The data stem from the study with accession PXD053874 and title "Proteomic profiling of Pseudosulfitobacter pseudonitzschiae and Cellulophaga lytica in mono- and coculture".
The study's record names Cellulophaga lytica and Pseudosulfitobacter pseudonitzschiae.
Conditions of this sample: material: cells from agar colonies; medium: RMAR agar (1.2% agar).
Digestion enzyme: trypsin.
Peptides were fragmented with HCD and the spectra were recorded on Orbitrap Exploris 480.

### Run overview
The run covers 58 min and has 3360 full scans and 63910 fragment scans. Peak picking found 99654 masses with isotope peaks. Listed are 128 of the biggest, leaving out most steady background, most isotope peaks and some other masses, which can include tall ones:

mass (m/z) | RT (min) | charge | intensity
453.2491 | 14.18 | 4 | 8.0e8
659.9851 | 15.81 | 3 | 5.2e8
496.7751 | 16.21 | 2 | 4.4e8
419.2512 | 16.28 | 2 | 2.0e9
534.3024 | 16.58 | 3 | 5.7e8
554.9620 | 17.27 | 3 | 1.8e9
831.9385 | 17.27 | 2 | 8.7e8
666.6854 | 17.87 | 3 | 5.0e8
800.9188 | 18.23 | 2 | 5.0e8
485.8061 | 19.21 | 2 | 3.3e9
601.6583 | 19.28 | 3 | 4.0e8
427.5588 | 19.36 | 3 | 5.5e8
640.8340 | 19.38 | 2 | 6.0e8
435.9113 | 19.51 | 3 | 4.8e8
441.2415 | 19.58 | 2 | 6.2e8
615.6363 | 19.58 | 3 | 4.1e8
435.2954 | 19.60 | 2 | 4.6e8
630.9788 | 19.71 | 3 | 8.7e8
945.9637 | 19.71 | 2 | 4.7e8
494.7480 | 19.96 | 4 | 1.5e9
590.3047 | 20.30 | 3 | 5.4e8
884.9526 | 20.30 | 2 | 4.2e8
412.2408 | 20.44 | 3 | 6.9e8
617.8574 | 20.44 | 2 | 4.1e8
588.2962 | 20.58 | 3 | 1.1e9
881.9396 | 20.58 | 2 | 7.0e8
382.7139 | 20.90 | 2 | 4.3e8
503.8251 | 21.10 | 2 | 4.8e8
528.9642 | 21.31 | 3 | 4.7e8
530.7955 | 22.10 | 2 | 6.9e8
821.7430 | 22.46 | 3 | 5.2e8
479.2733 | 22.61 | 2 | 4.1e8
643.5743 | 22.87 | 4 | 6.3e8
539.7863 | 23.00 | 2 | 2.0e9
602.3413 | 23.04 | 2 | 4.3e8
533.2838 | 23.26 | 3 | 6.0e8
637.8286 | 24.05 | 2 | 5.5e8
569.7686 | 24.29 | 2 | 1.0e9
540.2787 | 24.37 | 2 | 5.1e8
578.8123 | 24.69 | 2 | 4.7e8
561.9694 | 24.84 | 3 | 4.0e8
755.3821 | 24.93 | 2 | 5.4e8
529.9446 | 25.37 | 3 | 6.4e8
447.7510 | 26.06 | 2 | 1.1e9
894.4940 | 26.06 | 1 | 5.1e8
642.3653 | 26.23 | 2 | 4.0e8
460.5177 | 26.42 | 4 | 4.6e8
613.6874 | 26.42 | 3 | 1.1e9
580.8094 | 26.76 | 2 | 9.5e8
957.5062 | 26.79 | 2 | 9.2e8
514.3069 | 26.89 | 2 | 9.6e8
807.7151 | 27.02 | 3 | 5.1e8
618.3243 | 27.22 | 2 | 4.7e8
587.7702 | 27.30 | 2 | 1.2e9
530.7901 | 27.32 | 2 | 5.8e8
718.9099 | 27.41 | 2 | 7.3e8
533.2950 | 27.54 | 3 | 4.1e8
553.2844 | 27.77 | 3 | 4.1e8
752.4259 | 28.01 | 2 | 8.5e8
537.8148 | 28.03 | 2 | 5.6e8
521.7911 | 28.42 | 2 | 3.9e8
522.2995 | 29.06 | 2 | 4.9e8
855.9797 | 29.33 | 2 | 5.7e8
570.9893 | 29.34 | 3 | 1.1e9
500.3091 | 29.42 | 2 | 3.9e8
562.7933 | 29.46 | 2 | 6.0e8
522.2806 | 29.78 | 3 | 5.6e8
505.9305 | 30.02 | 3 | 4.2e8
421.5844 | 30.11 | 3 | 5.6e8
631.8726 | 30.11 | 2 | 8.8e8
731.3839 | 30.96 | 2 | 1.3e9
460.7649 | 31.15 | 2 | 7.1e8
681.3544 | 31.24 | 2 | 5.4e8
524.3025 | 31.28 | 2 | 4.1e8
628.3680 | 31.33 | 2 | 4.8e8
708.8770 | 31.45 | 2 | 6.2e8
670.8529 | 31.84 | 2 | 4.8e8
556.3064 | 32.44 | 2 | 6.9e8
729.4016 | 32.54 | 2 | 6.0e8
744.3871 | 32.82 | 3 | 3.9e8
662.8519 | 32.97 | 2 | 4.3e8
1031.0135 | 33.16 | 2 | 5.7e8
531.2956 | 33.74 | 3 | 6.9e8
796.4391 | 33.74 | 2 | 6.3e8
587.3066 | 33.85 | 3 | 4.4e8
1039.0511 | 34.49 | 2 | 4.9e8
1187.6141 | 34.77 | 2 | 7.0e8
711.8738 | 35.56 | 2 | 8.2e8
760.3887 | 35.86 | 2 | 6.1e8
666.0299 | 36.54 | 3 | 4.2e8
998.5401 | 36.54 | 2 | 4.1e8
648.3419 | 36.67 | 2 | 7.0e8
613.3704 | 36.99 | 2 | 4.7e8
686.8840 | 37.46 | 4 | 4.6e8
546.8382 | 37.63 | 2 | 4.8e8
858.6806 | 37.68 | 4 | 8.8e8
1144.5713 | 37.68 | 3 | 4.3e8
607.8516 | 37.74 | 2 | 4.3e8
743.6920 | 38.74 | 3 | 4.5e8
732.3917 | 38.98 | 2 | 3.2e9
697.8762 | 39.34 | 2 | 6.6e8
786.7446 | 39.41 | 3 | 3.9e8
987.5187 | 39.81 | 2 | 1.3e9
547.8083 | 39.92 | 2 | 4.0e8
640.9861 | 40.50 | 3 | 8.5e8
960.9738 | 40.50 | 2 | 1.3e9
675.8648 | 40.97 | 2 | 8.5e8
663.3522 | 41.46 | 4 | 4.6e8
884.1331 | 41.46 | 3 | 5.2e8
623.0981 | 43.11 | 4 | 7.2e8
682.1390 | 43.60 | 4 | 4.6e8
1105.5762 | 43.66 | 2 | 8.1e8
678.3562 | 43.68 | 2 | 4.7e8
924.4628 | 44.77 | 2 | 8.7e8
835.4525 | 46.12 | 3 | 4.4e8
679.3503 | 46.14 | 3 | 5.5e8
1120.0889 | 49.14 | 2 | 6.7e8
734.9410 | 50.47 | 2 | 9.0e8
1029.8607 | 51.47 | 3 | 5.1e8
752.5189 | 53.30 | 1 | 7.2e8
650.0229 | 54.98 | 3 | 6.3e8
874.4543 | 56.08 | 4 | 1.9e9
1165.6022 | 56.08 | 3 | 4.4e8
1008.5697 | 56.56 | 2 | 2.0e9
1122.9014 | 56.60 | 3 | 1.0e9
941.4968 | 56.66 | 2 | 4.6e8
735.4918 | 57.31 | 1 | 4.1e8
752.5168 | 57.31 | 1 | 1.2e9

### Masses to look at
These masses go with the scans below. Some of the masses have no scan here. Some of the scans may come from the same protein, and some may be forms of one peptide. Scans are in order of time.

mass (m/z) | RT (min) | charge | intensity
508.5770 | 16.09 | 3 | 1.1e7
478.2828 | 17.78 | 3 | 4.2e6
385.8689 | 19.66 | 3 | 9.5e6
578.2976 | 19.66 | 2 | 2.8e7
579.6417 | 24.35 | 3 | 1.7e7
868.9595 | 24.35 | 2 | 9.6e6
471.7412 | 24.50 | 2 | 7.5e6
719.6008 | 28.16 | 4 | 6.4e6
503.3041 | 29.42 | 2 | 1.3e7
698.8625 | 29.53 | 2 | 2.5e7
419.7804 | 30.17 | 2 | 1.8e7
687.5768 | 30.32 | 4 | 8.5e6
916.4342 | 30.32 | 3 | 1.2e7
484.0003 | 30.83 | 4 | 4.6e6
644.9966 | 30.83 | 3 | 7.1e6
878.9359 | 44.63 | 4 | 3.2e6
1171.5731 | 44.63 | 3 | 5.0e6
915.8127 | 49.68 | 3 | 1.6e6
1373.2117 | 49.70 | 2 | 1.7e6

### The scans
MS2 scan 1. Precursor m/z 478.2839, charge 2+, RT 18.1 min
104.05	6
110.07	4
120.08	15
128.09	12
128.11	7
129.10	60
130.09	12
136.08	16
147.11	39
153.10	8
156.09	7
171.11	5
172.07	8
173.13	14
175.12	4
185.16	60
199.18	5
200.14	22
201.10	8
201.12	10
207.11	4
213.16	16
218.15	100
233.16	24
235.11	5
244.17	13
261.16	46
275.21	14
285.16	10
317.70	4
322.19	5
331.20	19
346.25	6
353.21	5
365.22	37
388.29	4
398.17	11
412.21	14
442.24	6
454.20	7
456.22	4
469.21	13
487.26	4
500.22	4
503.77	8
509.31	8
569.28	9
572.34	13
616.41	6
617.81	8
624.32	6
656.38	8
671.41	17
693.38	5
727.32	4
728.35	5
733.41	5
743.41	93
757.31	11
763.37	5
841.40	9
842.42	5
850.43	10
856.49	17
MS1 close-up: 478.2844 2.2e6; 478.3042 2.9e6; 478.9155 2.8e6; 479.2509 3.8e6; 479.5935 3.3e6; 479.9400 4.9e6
Ion assignments: {"120.08": "immonium F", "129.10": "y1-18", "130.09": "y1-17", "136.08": "immonium Y", "147.11": "y1", "185.16": "a2", "213.16": "b2", "275.21": "y2", "346.25": "y3", "398.17": "SFY internal", "469.21": "SFYA internal", "509.31": "y4", "656.38": "y5", "743.41": "y6", "856.49": "y7"}
Putative peptide: VISFYAKK (confidence 0.99)
Protein: UPF0246 protein Celly_0562 (Celly_0562, F0RAK4)

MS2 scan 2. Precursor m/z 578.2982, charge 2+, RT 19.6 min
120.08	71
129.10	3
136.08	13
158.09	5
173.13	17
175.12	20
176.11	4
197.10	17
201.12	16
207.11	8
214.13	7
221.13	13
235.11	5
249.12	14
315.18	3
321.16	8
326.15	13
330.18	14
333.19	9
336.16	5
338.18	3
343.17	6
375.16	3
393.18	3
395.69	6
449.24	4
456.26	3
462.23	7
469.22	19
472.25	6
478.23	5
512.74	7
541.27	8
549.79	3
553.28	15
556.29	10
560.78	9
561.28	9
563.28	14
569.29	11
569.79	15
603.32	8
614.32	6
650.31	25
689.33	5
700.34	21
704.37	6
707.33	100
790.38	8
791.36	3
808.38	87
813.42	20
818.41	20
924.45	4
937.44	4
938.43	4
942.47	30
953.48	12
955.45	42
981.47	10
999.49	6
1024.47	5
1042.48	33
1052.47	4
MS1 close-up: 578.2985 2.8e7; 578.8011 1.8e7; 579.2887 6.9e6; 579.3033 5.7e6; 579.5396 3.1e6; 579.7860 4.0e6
Ion assignments: {"120.08": "immonium F", "136.08": "immonium Y", "158.09": "y1-17", "175.12": "y1", "197.10": "b2-17", "214.13": "b2", "315.18": "a3", "321.16": "y2-17", "326.15": "b3-17", "338.18": "y2", "343.17": "b3", "456.26": "b4", "541.27": "y8-17(2+)", "549.79": "y8(2+)", "553.28": "y4", "569.29": "prec-18(2+)", "569.79": "prec-17(2+)", "603.32": "b5", "700.34": "y5", "704.37": "b6", "813.42": "y6", "818.41": "b7", "924.45": "y7-18", "942.47": "y7", "953.48": "a8", "981.47": "b8"}
Putative peptide: GRELFTNYR (confidence 0.99)
Protein: RagB/SusD domain-containing protein (Celly_2140, F0REY6)
Likely co-fragmented peptide: LSFTGSTETGR [z=2] - b2 201.12, y3 333.19, b4 449.24, y4 462.23, y5 563.28, y6 650.31, y7 707.33, y8 808.38, y9 955.45, y10 1042.48

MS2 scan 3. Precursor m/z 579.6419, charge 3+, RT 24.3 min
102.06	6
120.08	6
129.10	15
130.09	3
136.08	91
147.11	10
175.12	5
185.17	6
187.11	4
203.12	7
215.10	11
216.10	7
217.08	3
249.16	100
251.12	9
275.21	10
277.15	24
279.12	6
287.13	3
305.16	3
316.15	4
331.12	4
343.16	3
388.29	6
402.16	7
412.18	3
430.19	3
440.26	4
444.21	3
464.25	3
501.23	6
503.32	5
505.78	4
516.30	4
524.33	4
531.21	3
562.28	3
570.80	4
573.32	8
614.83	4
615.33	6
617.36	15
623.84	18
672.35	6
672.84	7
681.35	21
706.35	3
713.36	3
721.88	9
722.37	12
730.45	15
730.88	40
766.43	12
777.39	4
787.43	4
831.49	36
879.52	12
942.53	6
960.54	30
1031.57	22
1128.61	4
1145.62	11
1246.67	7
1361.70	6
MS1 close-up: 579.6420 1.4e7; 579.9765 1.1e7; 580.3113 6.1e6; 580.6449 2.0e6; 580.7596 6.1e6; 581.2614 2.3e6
Ion assignments: {"102.06": "immonium E", "129.10": "y1-18", "130.09": "y1-17", "136.08": "immonium Y", "147.11": "y1", "187.11": "VD-28 internal", "215.10": "VD internal", "216.10": "TN internal", "217.08": "DT internal", "249.16": "a2", "275.21": "y2", "277.15": "b2", "287.13": "TNA internal", "316.15": "VDT internal", "331.12": "DTN internal", "343.16": "LND internal", "388.29": "y3", "402.16": "DTNA internal", "430.19": "VDTN internal", "444.21": "TLND internal", "503.32": "y4", "516.30": "y9(2+)", "614.83": "y11-18(2+)", "615.33": "y11-17(2+)", "617.36": "y5", "623.84": "y11(2+)", "672.35": "y12-18(2+)", "672.84": "y12-17(2+)", "681.35": "y12(2+)", "706.35": "b6", "721.88": "y13-18(2+)", "722.37": "y13-17(2+)", "730.45": "y6", "730.88": "y13(2+)", "787.43": "y14(2+)", "831.49": "y7", "942.53": "y8-18", "960.54": "y8", "1031.57": "y9", "1145.62": "y10", "1246.67": "y11", "1361.70": "y12"}
Putative peptide: YIVDTNAETLNDIKK (confidence 0.99)
Protein: UPF0246 protein Celly_0562 (Celly_0562, F0RAK4)

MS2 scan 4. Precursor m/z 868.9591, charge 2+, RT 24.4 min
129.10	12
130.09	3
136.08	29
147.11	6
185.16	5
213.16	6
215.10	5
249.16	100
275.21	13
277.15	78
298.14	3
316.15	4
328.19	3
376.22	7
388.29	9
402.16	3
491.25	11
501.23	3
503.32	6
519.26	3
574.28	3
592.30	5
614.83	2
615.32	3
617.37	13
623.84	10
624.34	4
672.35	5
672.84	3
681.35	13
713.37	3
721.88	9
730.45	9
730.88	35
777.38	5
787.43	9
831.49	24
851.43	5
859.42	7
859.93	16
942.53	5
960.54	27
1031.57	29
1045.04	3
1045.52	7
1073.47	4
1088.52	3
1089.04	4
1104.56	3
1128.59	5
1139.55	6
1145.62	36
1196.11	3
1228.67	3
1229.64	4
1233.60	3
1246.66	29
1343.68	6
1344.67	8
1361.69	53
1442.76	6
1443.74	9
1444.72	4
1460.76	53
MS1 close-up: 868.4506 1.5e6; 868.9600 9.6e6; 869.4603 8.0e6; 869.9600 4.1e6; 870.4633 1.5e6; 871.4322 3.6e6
The same neutral mass as scan 3, in a different charge state and at about the same time. Recurring here: that scan's y9, y10, y11, y11(2+), y12, y12(2+), y13(2+) and y14(2+).
Ion assignments: {"129.10": "y1-18", "130.09": "y1-17", "136.08": "immonium Y", "147.11": "y1", "185.16": "IV-28 internal", "213.16": "IV internal", "215.10": "VD internal", "249.16": "a2", "275.21": "y2", "277.15": "b2", "298.14": "VDT-18 internal", "316.15": "VDT internal", "328.19": "IVD internal", "376.22": "b3", "388.29": "y3", "402.16": "DTNA internal", "491.25": "b4", "503.32": "y4", "574.28": "b5-18", "592.30": "b5", "614.83": "y11-18(2+)", "617.37": "y5", "623.84": "y11(2+)", "672.35": "y12-18(2+)", "672.84": "y12-17(2+)", "681.35": "y12(2+)", "721.88": "y13-18(2+)", "730.45": "y6", "730.88": "y13(2+)", "777.38": "b7", "787.43": "y14(2+)", "831.49": "y7", "942.53": "y8-18", "960.54": "y8", "1031.57": "y9", "1128.59": "y10-17", "1145.62": "y10", "1229.64": "y11-17", "1246.66": "y11", "1343.68": "y12-18", "1344.67": "y12-17", "1361.69": "y12", "1442.76": "y13-18", "1443.74": "y13-17", "1460.76": "y13"}
Putative peptide: YIVDTNAETLNDIKK (confidence 0.99)
Protein: UPF0246 protein Celly_0562 (Celly_0562, F0RAK4)

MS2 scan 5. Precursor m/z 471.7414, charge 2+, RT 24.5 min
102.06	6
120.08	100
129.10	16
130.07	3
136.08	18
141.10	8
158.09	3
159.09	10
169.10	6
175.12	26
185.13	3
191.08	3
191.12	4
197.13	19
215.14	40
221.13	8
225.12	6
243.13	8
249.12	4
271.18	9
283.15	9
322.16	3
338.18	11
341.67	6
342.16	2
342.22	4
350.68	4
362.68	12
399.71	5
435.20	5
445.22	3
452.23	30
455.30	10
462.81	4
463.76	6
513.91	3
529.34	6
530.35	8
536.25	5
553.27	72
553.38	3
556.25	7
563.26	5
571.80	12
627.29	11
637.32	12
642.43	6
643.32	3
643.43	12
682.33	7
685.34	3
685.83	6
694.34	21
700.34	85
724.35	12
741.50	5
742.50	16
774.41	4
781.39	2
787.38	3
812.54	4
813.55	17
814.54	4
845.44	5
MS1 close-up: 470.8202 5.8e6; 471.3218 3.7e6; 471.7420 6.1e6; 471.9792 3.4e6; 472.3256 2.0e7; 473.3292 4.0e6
Against scan 2, the neutral mass is about 213.11 Da lighter. The peaks in common include scan 2's y1, y2, y4 and y5.
Ion assignments: {"102.06": "a1", "120.08": "immonium F", "136.08": "immonium Y", "158.09": "y1-17", "175.12": "y1", "215.14": "a2", "221.13": "FT-28 internal", "225.12": "b2-18", "243.13": "b2", "249.12": "FT internal", "338.18": "y2", "341.67": "y5-18(2+)", "342.16": "y5-17(2+)", "350.68": "y5(2+)", "435.20": "y3-17", "452.23": "y3", "536.25": "y4-17", "553.27": "y4", "682.33": "y5-18", "700.34": "y5"}
Putative peptide: ELFTNYR (confidence 0.90)
Protein: RagB/SusD domain-containing protein (Celly_2140, F0REY6)
Likely co-fragmented peptide: KAVLGLALR [z=2] - y5 529.34, y6 642.43, y7 741.50, y8 812.54

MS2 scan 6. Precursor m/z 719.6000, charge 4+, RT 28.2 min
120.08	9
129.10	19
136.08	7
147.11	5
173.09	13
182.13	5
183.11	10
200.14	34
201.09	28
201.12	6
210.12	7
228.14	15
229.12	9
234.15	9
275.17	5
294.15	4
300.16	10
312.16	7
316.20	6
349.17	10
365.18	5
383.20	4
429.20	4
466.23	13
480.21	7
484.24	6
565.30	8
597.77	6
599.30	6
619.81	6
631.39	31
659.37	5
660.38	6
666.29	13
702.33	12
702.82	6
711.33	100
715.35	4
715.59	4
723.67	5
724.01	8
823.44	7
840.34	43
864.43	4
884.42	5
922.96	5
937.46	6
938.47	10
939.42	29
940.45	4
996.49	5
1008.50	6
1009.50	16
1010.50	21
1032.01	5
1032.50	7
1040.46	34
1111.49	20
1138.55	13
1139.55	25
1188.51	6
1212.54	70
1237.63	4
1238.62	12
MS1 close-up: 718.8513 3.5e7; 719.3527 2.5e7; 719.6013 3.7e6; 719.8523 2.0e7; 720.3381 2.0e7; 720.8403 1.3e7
Ion assignments: {"120.08": "immonium F", "136.08": "immonium Y", "316.20": "y5(2+)", "631.39": "y5", "715.35": "prec-17(4+)", "715.59": "prec-17(4+) M+1", "884.42": "b8", "922.96": "y15(2+)", "996.49": "y16(2+)", "1032.01": "y17(2+)", "1032.50": "y17(2+) M+1", "1212.54": "b21-17(2+)"}
Putative peptide: KFTTDGYAFSQEHTEKENMPVFIR (confidence 0.60)
Protein: UPF0246 protein Celly_0562 (Celly_0562, F0RAK4), if the peptide is right
Likely co-fragmented peptide: AEVEADYAEALAGK [z=2] - y1 147.11, b2 201.09, y3 275.17, b3 300.16, b4 429.20, y7 659.37

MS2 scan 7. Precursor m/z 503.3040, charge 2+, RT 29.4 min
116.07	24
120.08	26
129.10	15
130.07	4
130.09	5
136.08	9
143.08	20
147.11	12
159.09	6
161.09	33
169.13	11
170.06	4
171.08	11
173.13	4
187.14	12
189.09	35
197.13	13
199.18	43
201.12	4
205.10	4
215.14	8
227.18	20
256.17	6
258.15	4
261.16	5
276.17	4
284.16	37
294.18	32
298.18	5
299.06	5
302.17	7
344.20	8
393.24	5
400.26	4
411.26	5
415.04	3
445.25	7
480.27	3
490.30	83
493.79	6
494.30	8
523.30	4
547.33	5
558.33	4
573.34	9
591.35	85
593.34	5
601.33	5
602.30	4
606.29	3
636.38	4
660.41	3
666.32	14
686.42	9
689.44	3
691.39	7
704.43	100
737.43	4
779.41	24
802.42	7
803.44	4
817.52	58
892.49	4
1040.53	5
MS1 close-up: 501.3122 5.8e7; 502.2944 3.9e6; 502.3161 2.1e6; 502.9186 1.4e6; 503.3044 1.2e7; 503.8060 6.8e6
Ion assignments: {"120.08": "immonium F", "129.10": "y1-18", "130.09": "y1-17", "147.11": "y1", "161.09": "a2", "169.13": "PV-28 internal", "171.08": "b2-18", "187.14": "TI-28 internal", "189.09": "b2", "197.13": "PV internal", "199.18": "II-28 internal", "215.14": "TI internal", "227.18": "II internal", "276.17": "y2-18", "284.16": "b3-18", "294.18": "y2", "298.18": "TPV internal", "302.17": "b3", "344.20": "PVF internal", "400.26": "y7-18(2+)", "411.26": "ITPV internal", "445.25": "TPVF internal", "490.30": "y4", "494.30": "prec-18(2+)", "573.34": "y5-18", "591.35": "y5", "686.42": "y6-18", "704.43": "y6", "817.52": "y7"}
Putative peptide: STIITPVFK (confidence 0.99)
Protein: UPF0246 protein Celly_0562 (Celly_0562, F0RAK4)

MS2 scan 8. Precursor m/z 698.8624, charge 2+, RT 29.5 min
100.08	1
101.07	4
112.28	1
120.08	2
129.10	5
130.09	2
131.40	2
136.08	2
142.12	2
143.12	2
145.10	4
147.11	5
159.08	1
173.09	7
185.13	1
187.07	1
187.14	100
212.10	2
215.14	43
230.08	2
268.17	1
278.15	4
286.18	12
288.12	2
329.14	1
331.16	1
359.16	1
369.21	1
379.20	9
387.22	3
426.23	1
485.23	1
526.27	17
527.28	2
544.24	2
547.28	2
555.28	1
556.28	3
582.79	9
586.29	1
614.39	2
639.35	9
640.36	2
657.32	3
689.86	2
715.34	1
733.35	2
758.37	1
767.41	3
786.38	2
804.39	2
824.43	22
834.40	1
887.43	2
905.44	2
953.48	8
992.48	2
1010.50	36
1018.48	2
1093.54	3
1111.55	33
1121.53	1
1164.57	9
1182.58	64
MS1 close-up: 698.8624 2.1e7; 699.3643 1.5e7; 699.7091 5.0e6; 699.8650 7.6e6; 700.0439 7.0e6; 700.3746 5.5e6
Ion assignments: {"101.07": "immonium Q", "120.08": "immonium F", "129.10": "y1-18", "130.09": "y1-17", "145.10": "AT-28 internal", "147.11": "y1", "159.08": "TG internal", "173.09": "AT internal", "185.13": "IA internal", "187.07": "GE internal", "187.14": "a2", "215.14": "b2", "268.17": "b3-18", "278.15": "y2", "286.18": "b3", "288.12": "TGE internal", "359.16": "ATGE internal", "369.21": "b4-18", "379.20": "y3", "387.22": "b4", "426.23": "b5-18", "526.27": "y4", "555.28": "b6-18", "556.28": "y10(2+)", "582.79": "y11-18(2+)", "639.35": "y5", "689.86": "prec-18(2+)", "758.37": "b8", "767.41": "y6", "824.43": "y7", "953.48": "y8", "992.48": "y9-18", "1010.50": "y9", "1093.54": "y10-18", "1111.55": "y10", "1164.57": "y11-18", "1182.58": "y11"}
Putative peptide: TIATGEGQIFTMK (confidence 0.99)
Protein: Thioesterase (Celly_2504, F0RI40)

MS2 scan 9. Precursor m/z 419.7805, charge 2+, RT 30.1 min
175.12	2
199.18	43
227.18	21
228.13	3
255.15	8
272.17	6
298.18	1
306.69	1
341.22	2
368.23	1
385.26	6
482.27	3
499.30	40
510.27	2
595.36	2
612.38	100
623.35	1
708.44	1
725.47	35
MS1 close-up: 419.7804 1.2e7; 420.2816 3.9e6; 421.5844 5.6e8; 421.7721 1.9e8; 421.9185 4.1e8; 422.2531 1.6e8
Ion assignments: {"175.12": "y1", "199.18": "a2", "227.18": "b2", "228.13": "IN internal", "255.15": "y2-17", "272.17": "y2", "298.18": "y5-17(2+)", "306.69": "y5(2+)", "341.22": "LIN internal", "368.23": "y3-17", "385.26": "y3", "482.27": "y4-17", "499.30": "y4", "595.36": "y5-17", "612.38": "y5", "708.44": "y6-17", "725.47": "y6"}
Putative peptide: ILINLPR (confidence 0.99)
Protein: RagB/SusD domain-containing protein (Celly_2140, F0REY6)

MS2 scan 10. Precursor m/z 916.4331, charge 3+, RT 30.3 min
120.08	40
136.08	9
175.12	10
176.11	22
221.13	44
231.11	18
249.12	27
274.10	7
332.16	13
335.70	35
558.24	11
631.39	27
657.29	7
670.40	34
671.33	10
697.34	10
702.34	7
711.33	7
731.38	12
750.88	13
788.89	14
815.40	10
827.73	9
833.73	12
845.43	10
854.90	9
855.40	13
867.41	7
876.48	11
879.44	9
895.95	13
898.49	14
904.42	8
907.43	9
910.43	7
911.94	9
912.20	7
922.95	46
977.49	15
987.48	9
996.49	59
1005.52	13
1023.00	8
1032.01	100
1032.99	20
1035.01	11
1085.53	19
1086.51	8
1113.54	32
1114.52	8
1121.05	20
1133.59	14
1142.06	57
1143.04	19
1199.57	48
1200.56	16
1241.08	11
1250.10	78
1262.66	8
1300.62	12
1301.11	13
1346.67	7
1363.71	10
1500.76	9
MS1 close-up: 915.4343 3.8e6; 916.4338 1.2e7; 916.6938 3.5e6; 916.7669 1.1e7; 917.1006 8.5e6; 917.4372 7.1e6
Ion assignments: {"120.08": "immonium F", "136.08": "immonium Y", "175.12": "y1", "221.13": "a2", "231.11": "b2-18", "249.12": "b2", "274.10": "TDG internal", "332.16": "b3-18", "631.39": "y5", "750.88": "y12(2+)", "815.40": "y13(2+)", "833.73": "y21(3+)", "867.41": "y22(3+)", "876.48": "y7", "879.44": "y14(2+)", "910.43": "prec-18(3+)", "922.95": "y15(2+)", "987.48": "y16-18(2+)", "996.49": "y16(2+)", "1005.52": "y8", "1023.00": "y17-18(2+)", "1032.01": "y17(2+)", "1113.54": "y18(2+)", "1142.06": "y19(2+)", "1199.57": "y20(2+)", "1241.08": "y21-18(2+)", "1250.10": "y21(2+)", "1262.66": "y10", "1300.62": "y22(2+)", "1346.67": "y11-17", "1363.71": "y11", "1500.76": "y12"}
Putative peptide: FTTDGYAFSQEHTEKENMPVFIR (confidence 0.99)
Protein: UPF0246 protein Celly_0562 (Celly_0562, F0RAK4)

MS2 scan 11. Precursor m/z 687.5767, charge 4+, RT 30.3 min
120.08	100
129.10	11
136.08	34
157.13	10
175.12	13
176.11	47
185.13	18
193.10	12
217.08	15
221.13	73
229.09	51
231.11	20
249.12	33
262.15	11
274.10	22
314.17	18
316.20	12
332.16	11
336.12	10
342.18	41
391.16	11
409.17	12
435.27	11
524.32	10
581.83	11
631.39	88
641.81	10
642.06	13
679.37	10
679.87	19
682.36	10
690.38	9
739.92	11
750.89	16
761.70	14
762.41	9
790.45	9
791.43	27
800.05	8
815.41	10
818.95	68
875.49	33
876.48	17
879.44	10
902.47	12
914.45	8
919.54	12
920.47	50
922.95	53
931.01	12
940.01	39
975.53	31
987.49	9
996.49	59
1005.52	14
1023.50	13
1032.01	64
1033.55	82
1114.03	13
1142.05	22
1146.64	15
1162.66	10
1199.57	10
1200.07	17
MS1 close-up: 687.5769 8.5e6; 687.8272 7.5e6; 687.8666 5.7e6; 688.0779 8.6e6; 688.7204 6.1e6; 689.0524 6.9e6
The same neutral mass as scan 10, at another charge and at about the same time. Recurring here: that scan's y12(2+), y13(2+), y14(2+), y15(2+), y16(2+), y17(2+), y19(2+) and y20(2+).
Ion assignments: {"120.08": "immonium F", "136.08": "immonium Y", "175.12": "y1", "217.08": "TD internal", "221.13": "a2", "231.11": "b2-18", "249.12": "b2", "274.10": "TDG internal", "316.20": "y5(2+)", "332.16": "b3-18", "336.12": "DGY internal", "435.27": "y3", "631.39": "y5", "682.36": "y11(2+)", "750.89": "y12(2+)", "761.70": "y19(3+)", "800.05": "y20(3+)", "815.41": "y13(2+)", "876.48": "y7", "879.44": "y14(2+)", "914.45": "y15-17(2+)", "922.95": "y15(2+)", "987.49": "y16-18(2+)", "996.49": "y16(2+)", "1005.52": "y8", "1023.50": "y17-17(2+)", "1032.01": "y17(2+)", "1142.05": "y19(2+)", "1199.57": "y20(2+)", "1200.07": "y20(2+) M+1"}
Putative peptide: FTTDGYAFSQEHTEKENMPVFIR (confidence 0.99)
Protein: UPF0246 protein Celly_0562 (Celly_0562, F0RAK4)

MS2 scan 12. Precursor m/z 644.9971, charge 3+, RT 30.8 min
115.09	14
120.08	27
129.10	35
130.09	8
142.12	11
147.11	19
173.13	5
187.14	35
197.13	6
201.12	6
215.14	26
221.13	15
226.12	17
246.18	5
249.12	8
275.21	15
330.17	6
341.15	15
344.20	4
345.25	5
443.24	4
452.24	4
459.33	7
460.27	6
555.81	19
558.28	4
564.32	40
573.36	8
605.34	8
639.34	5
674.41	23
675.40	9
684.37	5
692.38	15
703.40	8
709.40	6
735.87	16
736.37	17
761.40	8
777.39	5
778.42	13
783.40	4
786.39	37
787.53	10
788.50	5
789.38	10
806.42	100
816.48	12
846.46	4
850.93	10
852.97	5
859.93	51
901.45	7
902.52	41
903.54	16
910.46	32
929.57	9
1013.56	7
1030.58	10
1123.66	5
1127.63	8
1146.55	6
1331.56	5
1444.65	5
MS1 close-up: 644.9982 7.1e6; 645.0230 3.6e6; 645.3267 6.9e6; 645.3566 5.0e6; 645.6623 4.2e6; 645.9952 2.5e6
Ion assignments: {"120.08": "immonium F", "129.10": "y1-18", "130.09": "y1-17", "147.11": "y1", "187.14": "a2", "197.13": "b2-18", "215.14": "b2", "275.21": "y2", "344.20": "b3-18", "459.33": "y4", "684.37": "y12(2+)", "703.40": "y6", "735.87": "y13(2+)", "736.37": "y13(2+) M+1", "777.39": "y14-18(2+)", "786.39": "y14(2+)", "816.48": "y7", "850.93": "y15-18(2+)", "859.93": "y15(2+)", "901.45": "y16-18(2+)", "910.46": "y16(2+)", "929.57": "y8", "1123.66": "y10"}
Putative peptide: ITFTCEDGHLIEDAIKK (confidence 0.90)
Protein: Thioesterase (Celly_2504, F0RI40)

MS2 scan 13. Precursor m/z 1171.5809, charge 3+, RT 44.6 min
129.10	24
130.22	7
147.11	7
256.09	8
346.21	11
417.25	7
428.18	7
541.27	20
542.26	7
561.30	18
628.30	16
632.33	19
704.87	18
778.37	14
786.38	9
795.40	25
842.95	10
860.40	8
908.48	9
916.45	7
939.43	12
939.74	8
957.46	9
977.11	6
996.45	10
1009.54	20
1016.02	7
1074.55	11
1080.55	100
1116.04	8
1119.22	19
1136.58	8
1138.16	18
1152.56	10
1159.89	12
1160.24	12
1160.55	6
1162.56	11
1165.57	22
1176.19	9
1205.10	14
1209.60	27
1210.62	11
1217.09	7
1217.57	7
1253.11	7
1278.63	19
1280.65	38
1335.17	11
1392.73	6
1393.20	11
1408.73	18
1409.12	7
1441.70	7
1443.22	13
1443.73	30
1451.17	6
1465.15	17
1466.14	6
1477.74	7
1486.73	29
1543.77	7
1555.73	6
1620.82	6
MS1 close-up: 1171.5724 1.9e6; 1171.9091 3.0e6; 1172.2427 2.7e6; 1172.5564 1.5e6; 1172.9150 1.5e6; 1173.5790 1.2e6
Ion assignments: {"129.10": "y1-18", "147.11": "y1", "256.09": "b3-18", "346.21": "y4", "417.25": "y5", "428.18": "b5", "541.27": "b6", "561.30": "y7", "628.30": "b7", "632.33": "y8", "704.87": "y15(2+)", "778.37": "y9-17", "795.40": "y9", "842.95": "y17(2+)", "908.48": "y10", "939.43": "b10-18", "957.46": "b10", "996.45": "b18(2+)", "1009.54": "y11", "1080.55": "y12", "1136.58": "y22(2+)", "1152.56": "b21(2+)", "1165.57": "prec-18(3+)", "1205.10": "y23(2+)", "1209.60": "y13", "1217.09": "b22(2+)", "1278.63": "y24(2+)", "1280.65": "y14", "1335.17": "y25(2+)", "1408.73": "y15", "1443.22": "y27(2+)", "1443.73": "y27(2+) M+1", "1477.74": "y28-18(2+)", "1486.73": "y28(2+)"}
Putative peptide: GTDPGLSTDIFHTEELDYIKAEATLYASGAGAAK (confidence 0.99)
Protein: RagB/SusD domain-containing protein (Celly_2140, F0REY6)

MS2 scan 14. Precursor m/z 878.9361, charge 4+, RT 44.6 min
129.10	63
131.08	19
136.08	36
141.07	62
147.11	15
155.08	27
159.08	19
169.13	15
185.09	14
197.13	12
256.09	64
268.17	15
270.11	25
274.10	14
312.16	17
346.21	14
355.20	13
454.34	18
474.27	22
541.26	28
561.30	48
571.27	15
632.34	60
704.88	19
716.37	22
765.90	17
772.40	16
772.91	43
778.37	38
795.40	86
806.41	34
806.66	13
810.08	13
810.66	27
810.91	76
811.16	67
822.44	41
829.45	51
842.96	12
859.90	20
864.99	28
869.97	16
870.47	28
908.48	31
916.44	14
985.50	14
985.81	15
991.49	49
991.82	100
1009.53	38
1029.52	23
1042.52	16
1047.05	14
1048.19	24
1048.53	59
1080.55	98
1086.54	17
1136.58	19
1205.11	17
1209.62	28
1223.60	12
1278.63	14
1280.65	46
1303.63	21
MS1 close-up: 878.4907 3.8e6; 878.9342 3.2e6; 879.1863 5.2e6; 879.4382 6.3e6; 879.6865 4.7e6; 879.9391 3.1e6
The same neutral mass as scan 13, at another charge and at about the same time. Recurring here: that scan's y11, y13, y14, y15(2+), y17(2+), y22(2+), y23(2+) and y24(2+).
Ion assignments: {"129.10": "y1-18", "131.08": "a2", "136.08": "immonium Y", "141.07": "b2-18", "147.11": "y1", "155.08": "PG internal", "159.08": "b2", "256.09": "b3-18", "268.17": "PGL internal", "270.11": "DPG internal", "274.10": "b3", "346.21": "y4", "355.20": "PGLS internal", "474.27": "y6", "541.26": "b6", "561.30": "y7", "571.27": "PGLSTD internal", "632.34": "y8", "704.88": "y15(2+)", "778.37": "y9-17", "795.40": "y9", "810.66": "y31(4+)", "810.91": "y31(4+) M+1", "811.16": "y31(4+) M+2", "842.96": "y17(2+)", "908.48": "y10", "991.49": "y28(3+)", "991.82": "y28(3+) M+1", "1009.53": "y11", "1048.19": "y30(3+)", "1048.53": "y30(3+) M+1", "1136.58": "y22(2+)", "1205.11": "y23(2+)", "1209.62": "y13", "1278.63": "y24(2+)", "1280.65": "y14"}
Putative peptide: GTDPGLSTDIFHTEELDYIKAEATLYASGAGAAK (confidence 0.99)
Protein: RagB/SusD domain-containing protein (Celly_2140, F0REY6)

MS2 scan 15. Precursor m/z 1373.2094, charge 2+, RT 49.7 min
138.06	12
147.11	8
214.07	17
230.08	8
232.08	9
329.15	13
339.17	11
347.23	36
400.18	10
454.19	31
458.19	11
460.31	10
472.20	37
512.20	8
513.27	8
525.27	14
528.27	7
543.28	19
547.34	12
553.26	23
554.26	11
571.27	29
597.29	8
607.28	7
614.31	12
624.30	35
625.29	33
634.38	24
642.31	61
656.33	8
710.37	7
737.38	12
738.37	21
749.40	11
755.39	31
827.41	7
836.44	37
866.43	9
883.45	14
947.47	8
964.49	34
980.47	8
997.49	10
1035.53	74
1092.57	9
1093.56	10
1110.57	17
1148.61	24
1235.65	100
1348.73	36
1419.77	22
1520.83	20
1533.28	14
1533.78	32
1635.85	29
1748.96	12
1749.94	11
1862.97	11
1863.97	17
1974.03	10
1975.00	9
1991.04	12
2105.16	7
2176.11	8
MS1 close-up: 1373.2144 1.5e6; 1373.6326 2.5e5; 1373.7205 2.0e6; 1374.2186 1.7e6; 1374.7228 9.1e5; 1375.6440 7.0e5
Ion assignments: {"147.11": "y1", "230.08": "ND internal", "329.15": "NDV internal", "339.17": "b3-18", "347.23": "y3", "400.18": "NDVA internal", "454.19": "b4-18", "460.31": "y4", "472.20": "b4", "543.28": "a5", "547.34": "y5", "553.26": "b5-18", "571.27": "b5", "614.31": "a6", "624.30": "b6-18", "625.29": "b6-17", "634.38": "y6", "642.31": "b6", "737.38": "b7-18", "738.37": "b7-17", "749.40": "y7", "755.39": "b7", "836.44": "y8", "866.43": "b8-17", "883.45": "b8", "947.47": "y9-17", "964.49": "y9", "980.47": "b9-17", "997.49": "b9", "1035.53": "y10", "1092.57": "b10-18", "1093.56": "b10-17", "1110.57": "b10", "1148.61": "y11", "1235.65": "y12", "1348.73": "y13", "1419.77": "y14", "1520.83": "y15", "1635.85": "y16", "1862.97": "y18", "1863.97": "y18 M+1", "1974.03": "y19-17", "1991.04": "y19"}
Putative peptide: ELNDVAIQNLDTAISLAQSDSSISLK (confidence 0.99)
Protein: RagB/SusD domain-containing protein (Celly_2140, F0REY6)

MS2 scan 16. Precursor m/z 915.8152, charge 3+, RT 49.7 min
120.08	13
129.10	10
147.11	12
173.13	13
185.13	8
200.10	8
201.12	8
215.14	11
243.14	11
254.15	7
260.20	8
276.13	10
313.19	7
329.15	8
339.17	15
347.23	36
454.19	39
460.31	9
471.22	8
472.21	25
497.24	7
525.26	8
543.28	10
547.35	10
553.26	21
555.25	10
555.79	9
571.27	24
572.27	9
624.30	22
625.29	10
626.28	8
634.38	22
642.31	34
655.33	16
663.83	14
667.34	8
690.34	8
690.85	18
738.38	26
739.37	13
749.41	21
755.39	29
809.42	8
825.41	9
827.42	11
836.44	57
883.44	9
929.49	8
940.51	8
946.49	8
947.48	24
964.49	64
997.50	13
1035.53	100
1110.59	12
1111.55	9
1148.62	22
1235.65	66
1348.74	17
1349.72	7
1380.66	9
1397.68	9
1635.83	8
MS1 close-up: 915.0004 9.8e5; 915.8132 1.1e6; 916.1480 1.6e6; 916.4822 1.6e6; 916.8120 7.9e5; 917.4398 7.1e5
Same neutral mass as scan 15, in a different charge state and at about the same time. Shared peaks include scan 15's y7, y8, y9, y10, y11, y12, y13 and y16.
Ion assignments: {"129.10": "y1-18", "147.11": "y1", "173.13": "IS-28 internal", "185.13": "AI internal", "200.10": "AQ internal", "201.12": "IS internal", "215.14": "a2", "243.14": "b2", "260.20": "y2", "313.19": "AIQ internal", "329.15": "NDV internal", "339.17": "b3-18", "347.23": "y3", "454.19": "b4-18", "460.31": "y4", "471.22": "QNLD internal", "472.21": "b4", "543.28": "a5", "547.35": "y5", "553.26": "b5-18", "571.27": "b5", "624.30": "b6-18", "625.29": "b6-17", "634.38": "y6", "642.31": "b6", "749.41": "y7", "755.39": "b7", "809.42": "y16-18(2+)", "836.44": "y8", "883.44": "b8", "946.49": "y9-18", "947.48": "y9-17", "964.49": "y9", "997.50": "b9", "1035.53": "y10", "1110.59": "b10", "1148.62": "y11", "1235.65": "y12", "1348.74": "y13", "1380.66": "b13-17", "1397.68": "b13", "1635.83": "y16"}
Putative peptide: ELNDVAIQNLDTAISLAQSDSSISLK (confidence 0.99)
Protein: RagB/SusD domain-containing protein (Celly_2140, F0REY6)

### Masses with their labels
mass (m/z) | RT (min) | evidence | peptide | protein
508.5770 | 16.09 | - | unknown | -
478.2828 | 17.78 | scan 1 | VISFYAKK | UPF0246 protein Celly_0562 (F0RAK4)
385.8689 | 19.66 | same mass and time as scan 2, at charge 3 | GRELFTNYR | RagB/SusD domain-containing protein (F0REY6)
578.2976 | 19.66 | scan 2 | GRELFTNYR | RagB/SusD domain-containing protein (F0REY6)
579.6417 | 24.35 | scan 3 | YIVDTNAETLNDIKK | UPF0246 protein Celly_0562 (F0RAK4)
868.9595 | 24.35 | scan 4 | YIVDTNAETLNDIKK | UPF0246 protein Celly_0562 (F0RAK4)
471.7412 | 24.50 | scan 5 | ELFTNYR | RagB/SusD domain-containing protein (F0REY6)
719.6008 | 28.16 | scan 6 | KFTTDGYAFSQEHTEKENMPVFIR (uncertain) | UPF0246 protein Celly_0562 (F0RAK4), if the peptide is right
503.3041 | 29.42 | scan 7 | STIITPVFK | UPF0246 protein Celly_0562 (F0RAK4)
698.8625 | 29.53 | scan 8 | TIATGEGQIFTMK | Thioesterase (F0RI40)
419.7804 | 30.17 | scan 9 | ILINLPR | RagB/SusD domain-containing protein (F0REY6)
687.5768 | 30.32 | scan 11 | FTTDGYAFSQEHTEKENMPVFIR | UPF0246 protein Celly_0562 (F0RAK4)
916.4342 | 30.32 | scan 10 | FTTDGYAFSQEHTEKENMPVFIR | UPF0246 protein Celly_0562 (F0RAK4)
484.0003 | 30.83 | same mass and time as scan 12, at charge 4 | ITFTCEDGHLIEDAIKK | Thioesterase (F0RI40)
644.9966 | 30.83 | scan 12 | ITFTCEDGHLIEDAIKK | Thioesterase (F0RI40)
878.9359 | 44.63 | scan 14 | GTDPGLSTDIFHTEELDYIKAEATLYASGAGAAK | RagB/SusD domain-containing protein (F0REY6)
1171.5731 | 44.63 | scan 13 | GTDPGLSTDIFHTEELDYIKAEATLYASGAGAAK | RagB/SusD domain-containing protein (F0REY6)
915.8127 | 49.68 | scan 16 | ELNDVAIQNLDTAISLAQSDSSISLK | RagB/SusD domain-containing protein (F0REY6)
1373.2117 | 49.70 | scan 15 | ELNDVAIQNLDTAISLAQSDSSISLK | RagB/SusD domain-containing protein (F0REY6)

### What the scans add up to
- Scans 1, 3, 4, 7, 10 and 11: 4 peptides of UPF0246 protein Celly_0562 (Celly_0562, F0RAK4). These scans cover residues 184-192, 201-208 and 216-253 of its 253 residues. Scan 6 may belong here too.
- Scans 2, 5, 9, 13, 14, 15 and 16: 5 peptides of RagB/SusD domain-containing protein (Celly_2140, F0REY6). These scans cover residues 187-212, 235-241, 349-357 and 368-401 of its 501 residues.
- Scans 8 and 12: 2 peptides of Thioesterase (Celly_2504, F0RI40). These scans cover residues 98-127 of its 151 residues.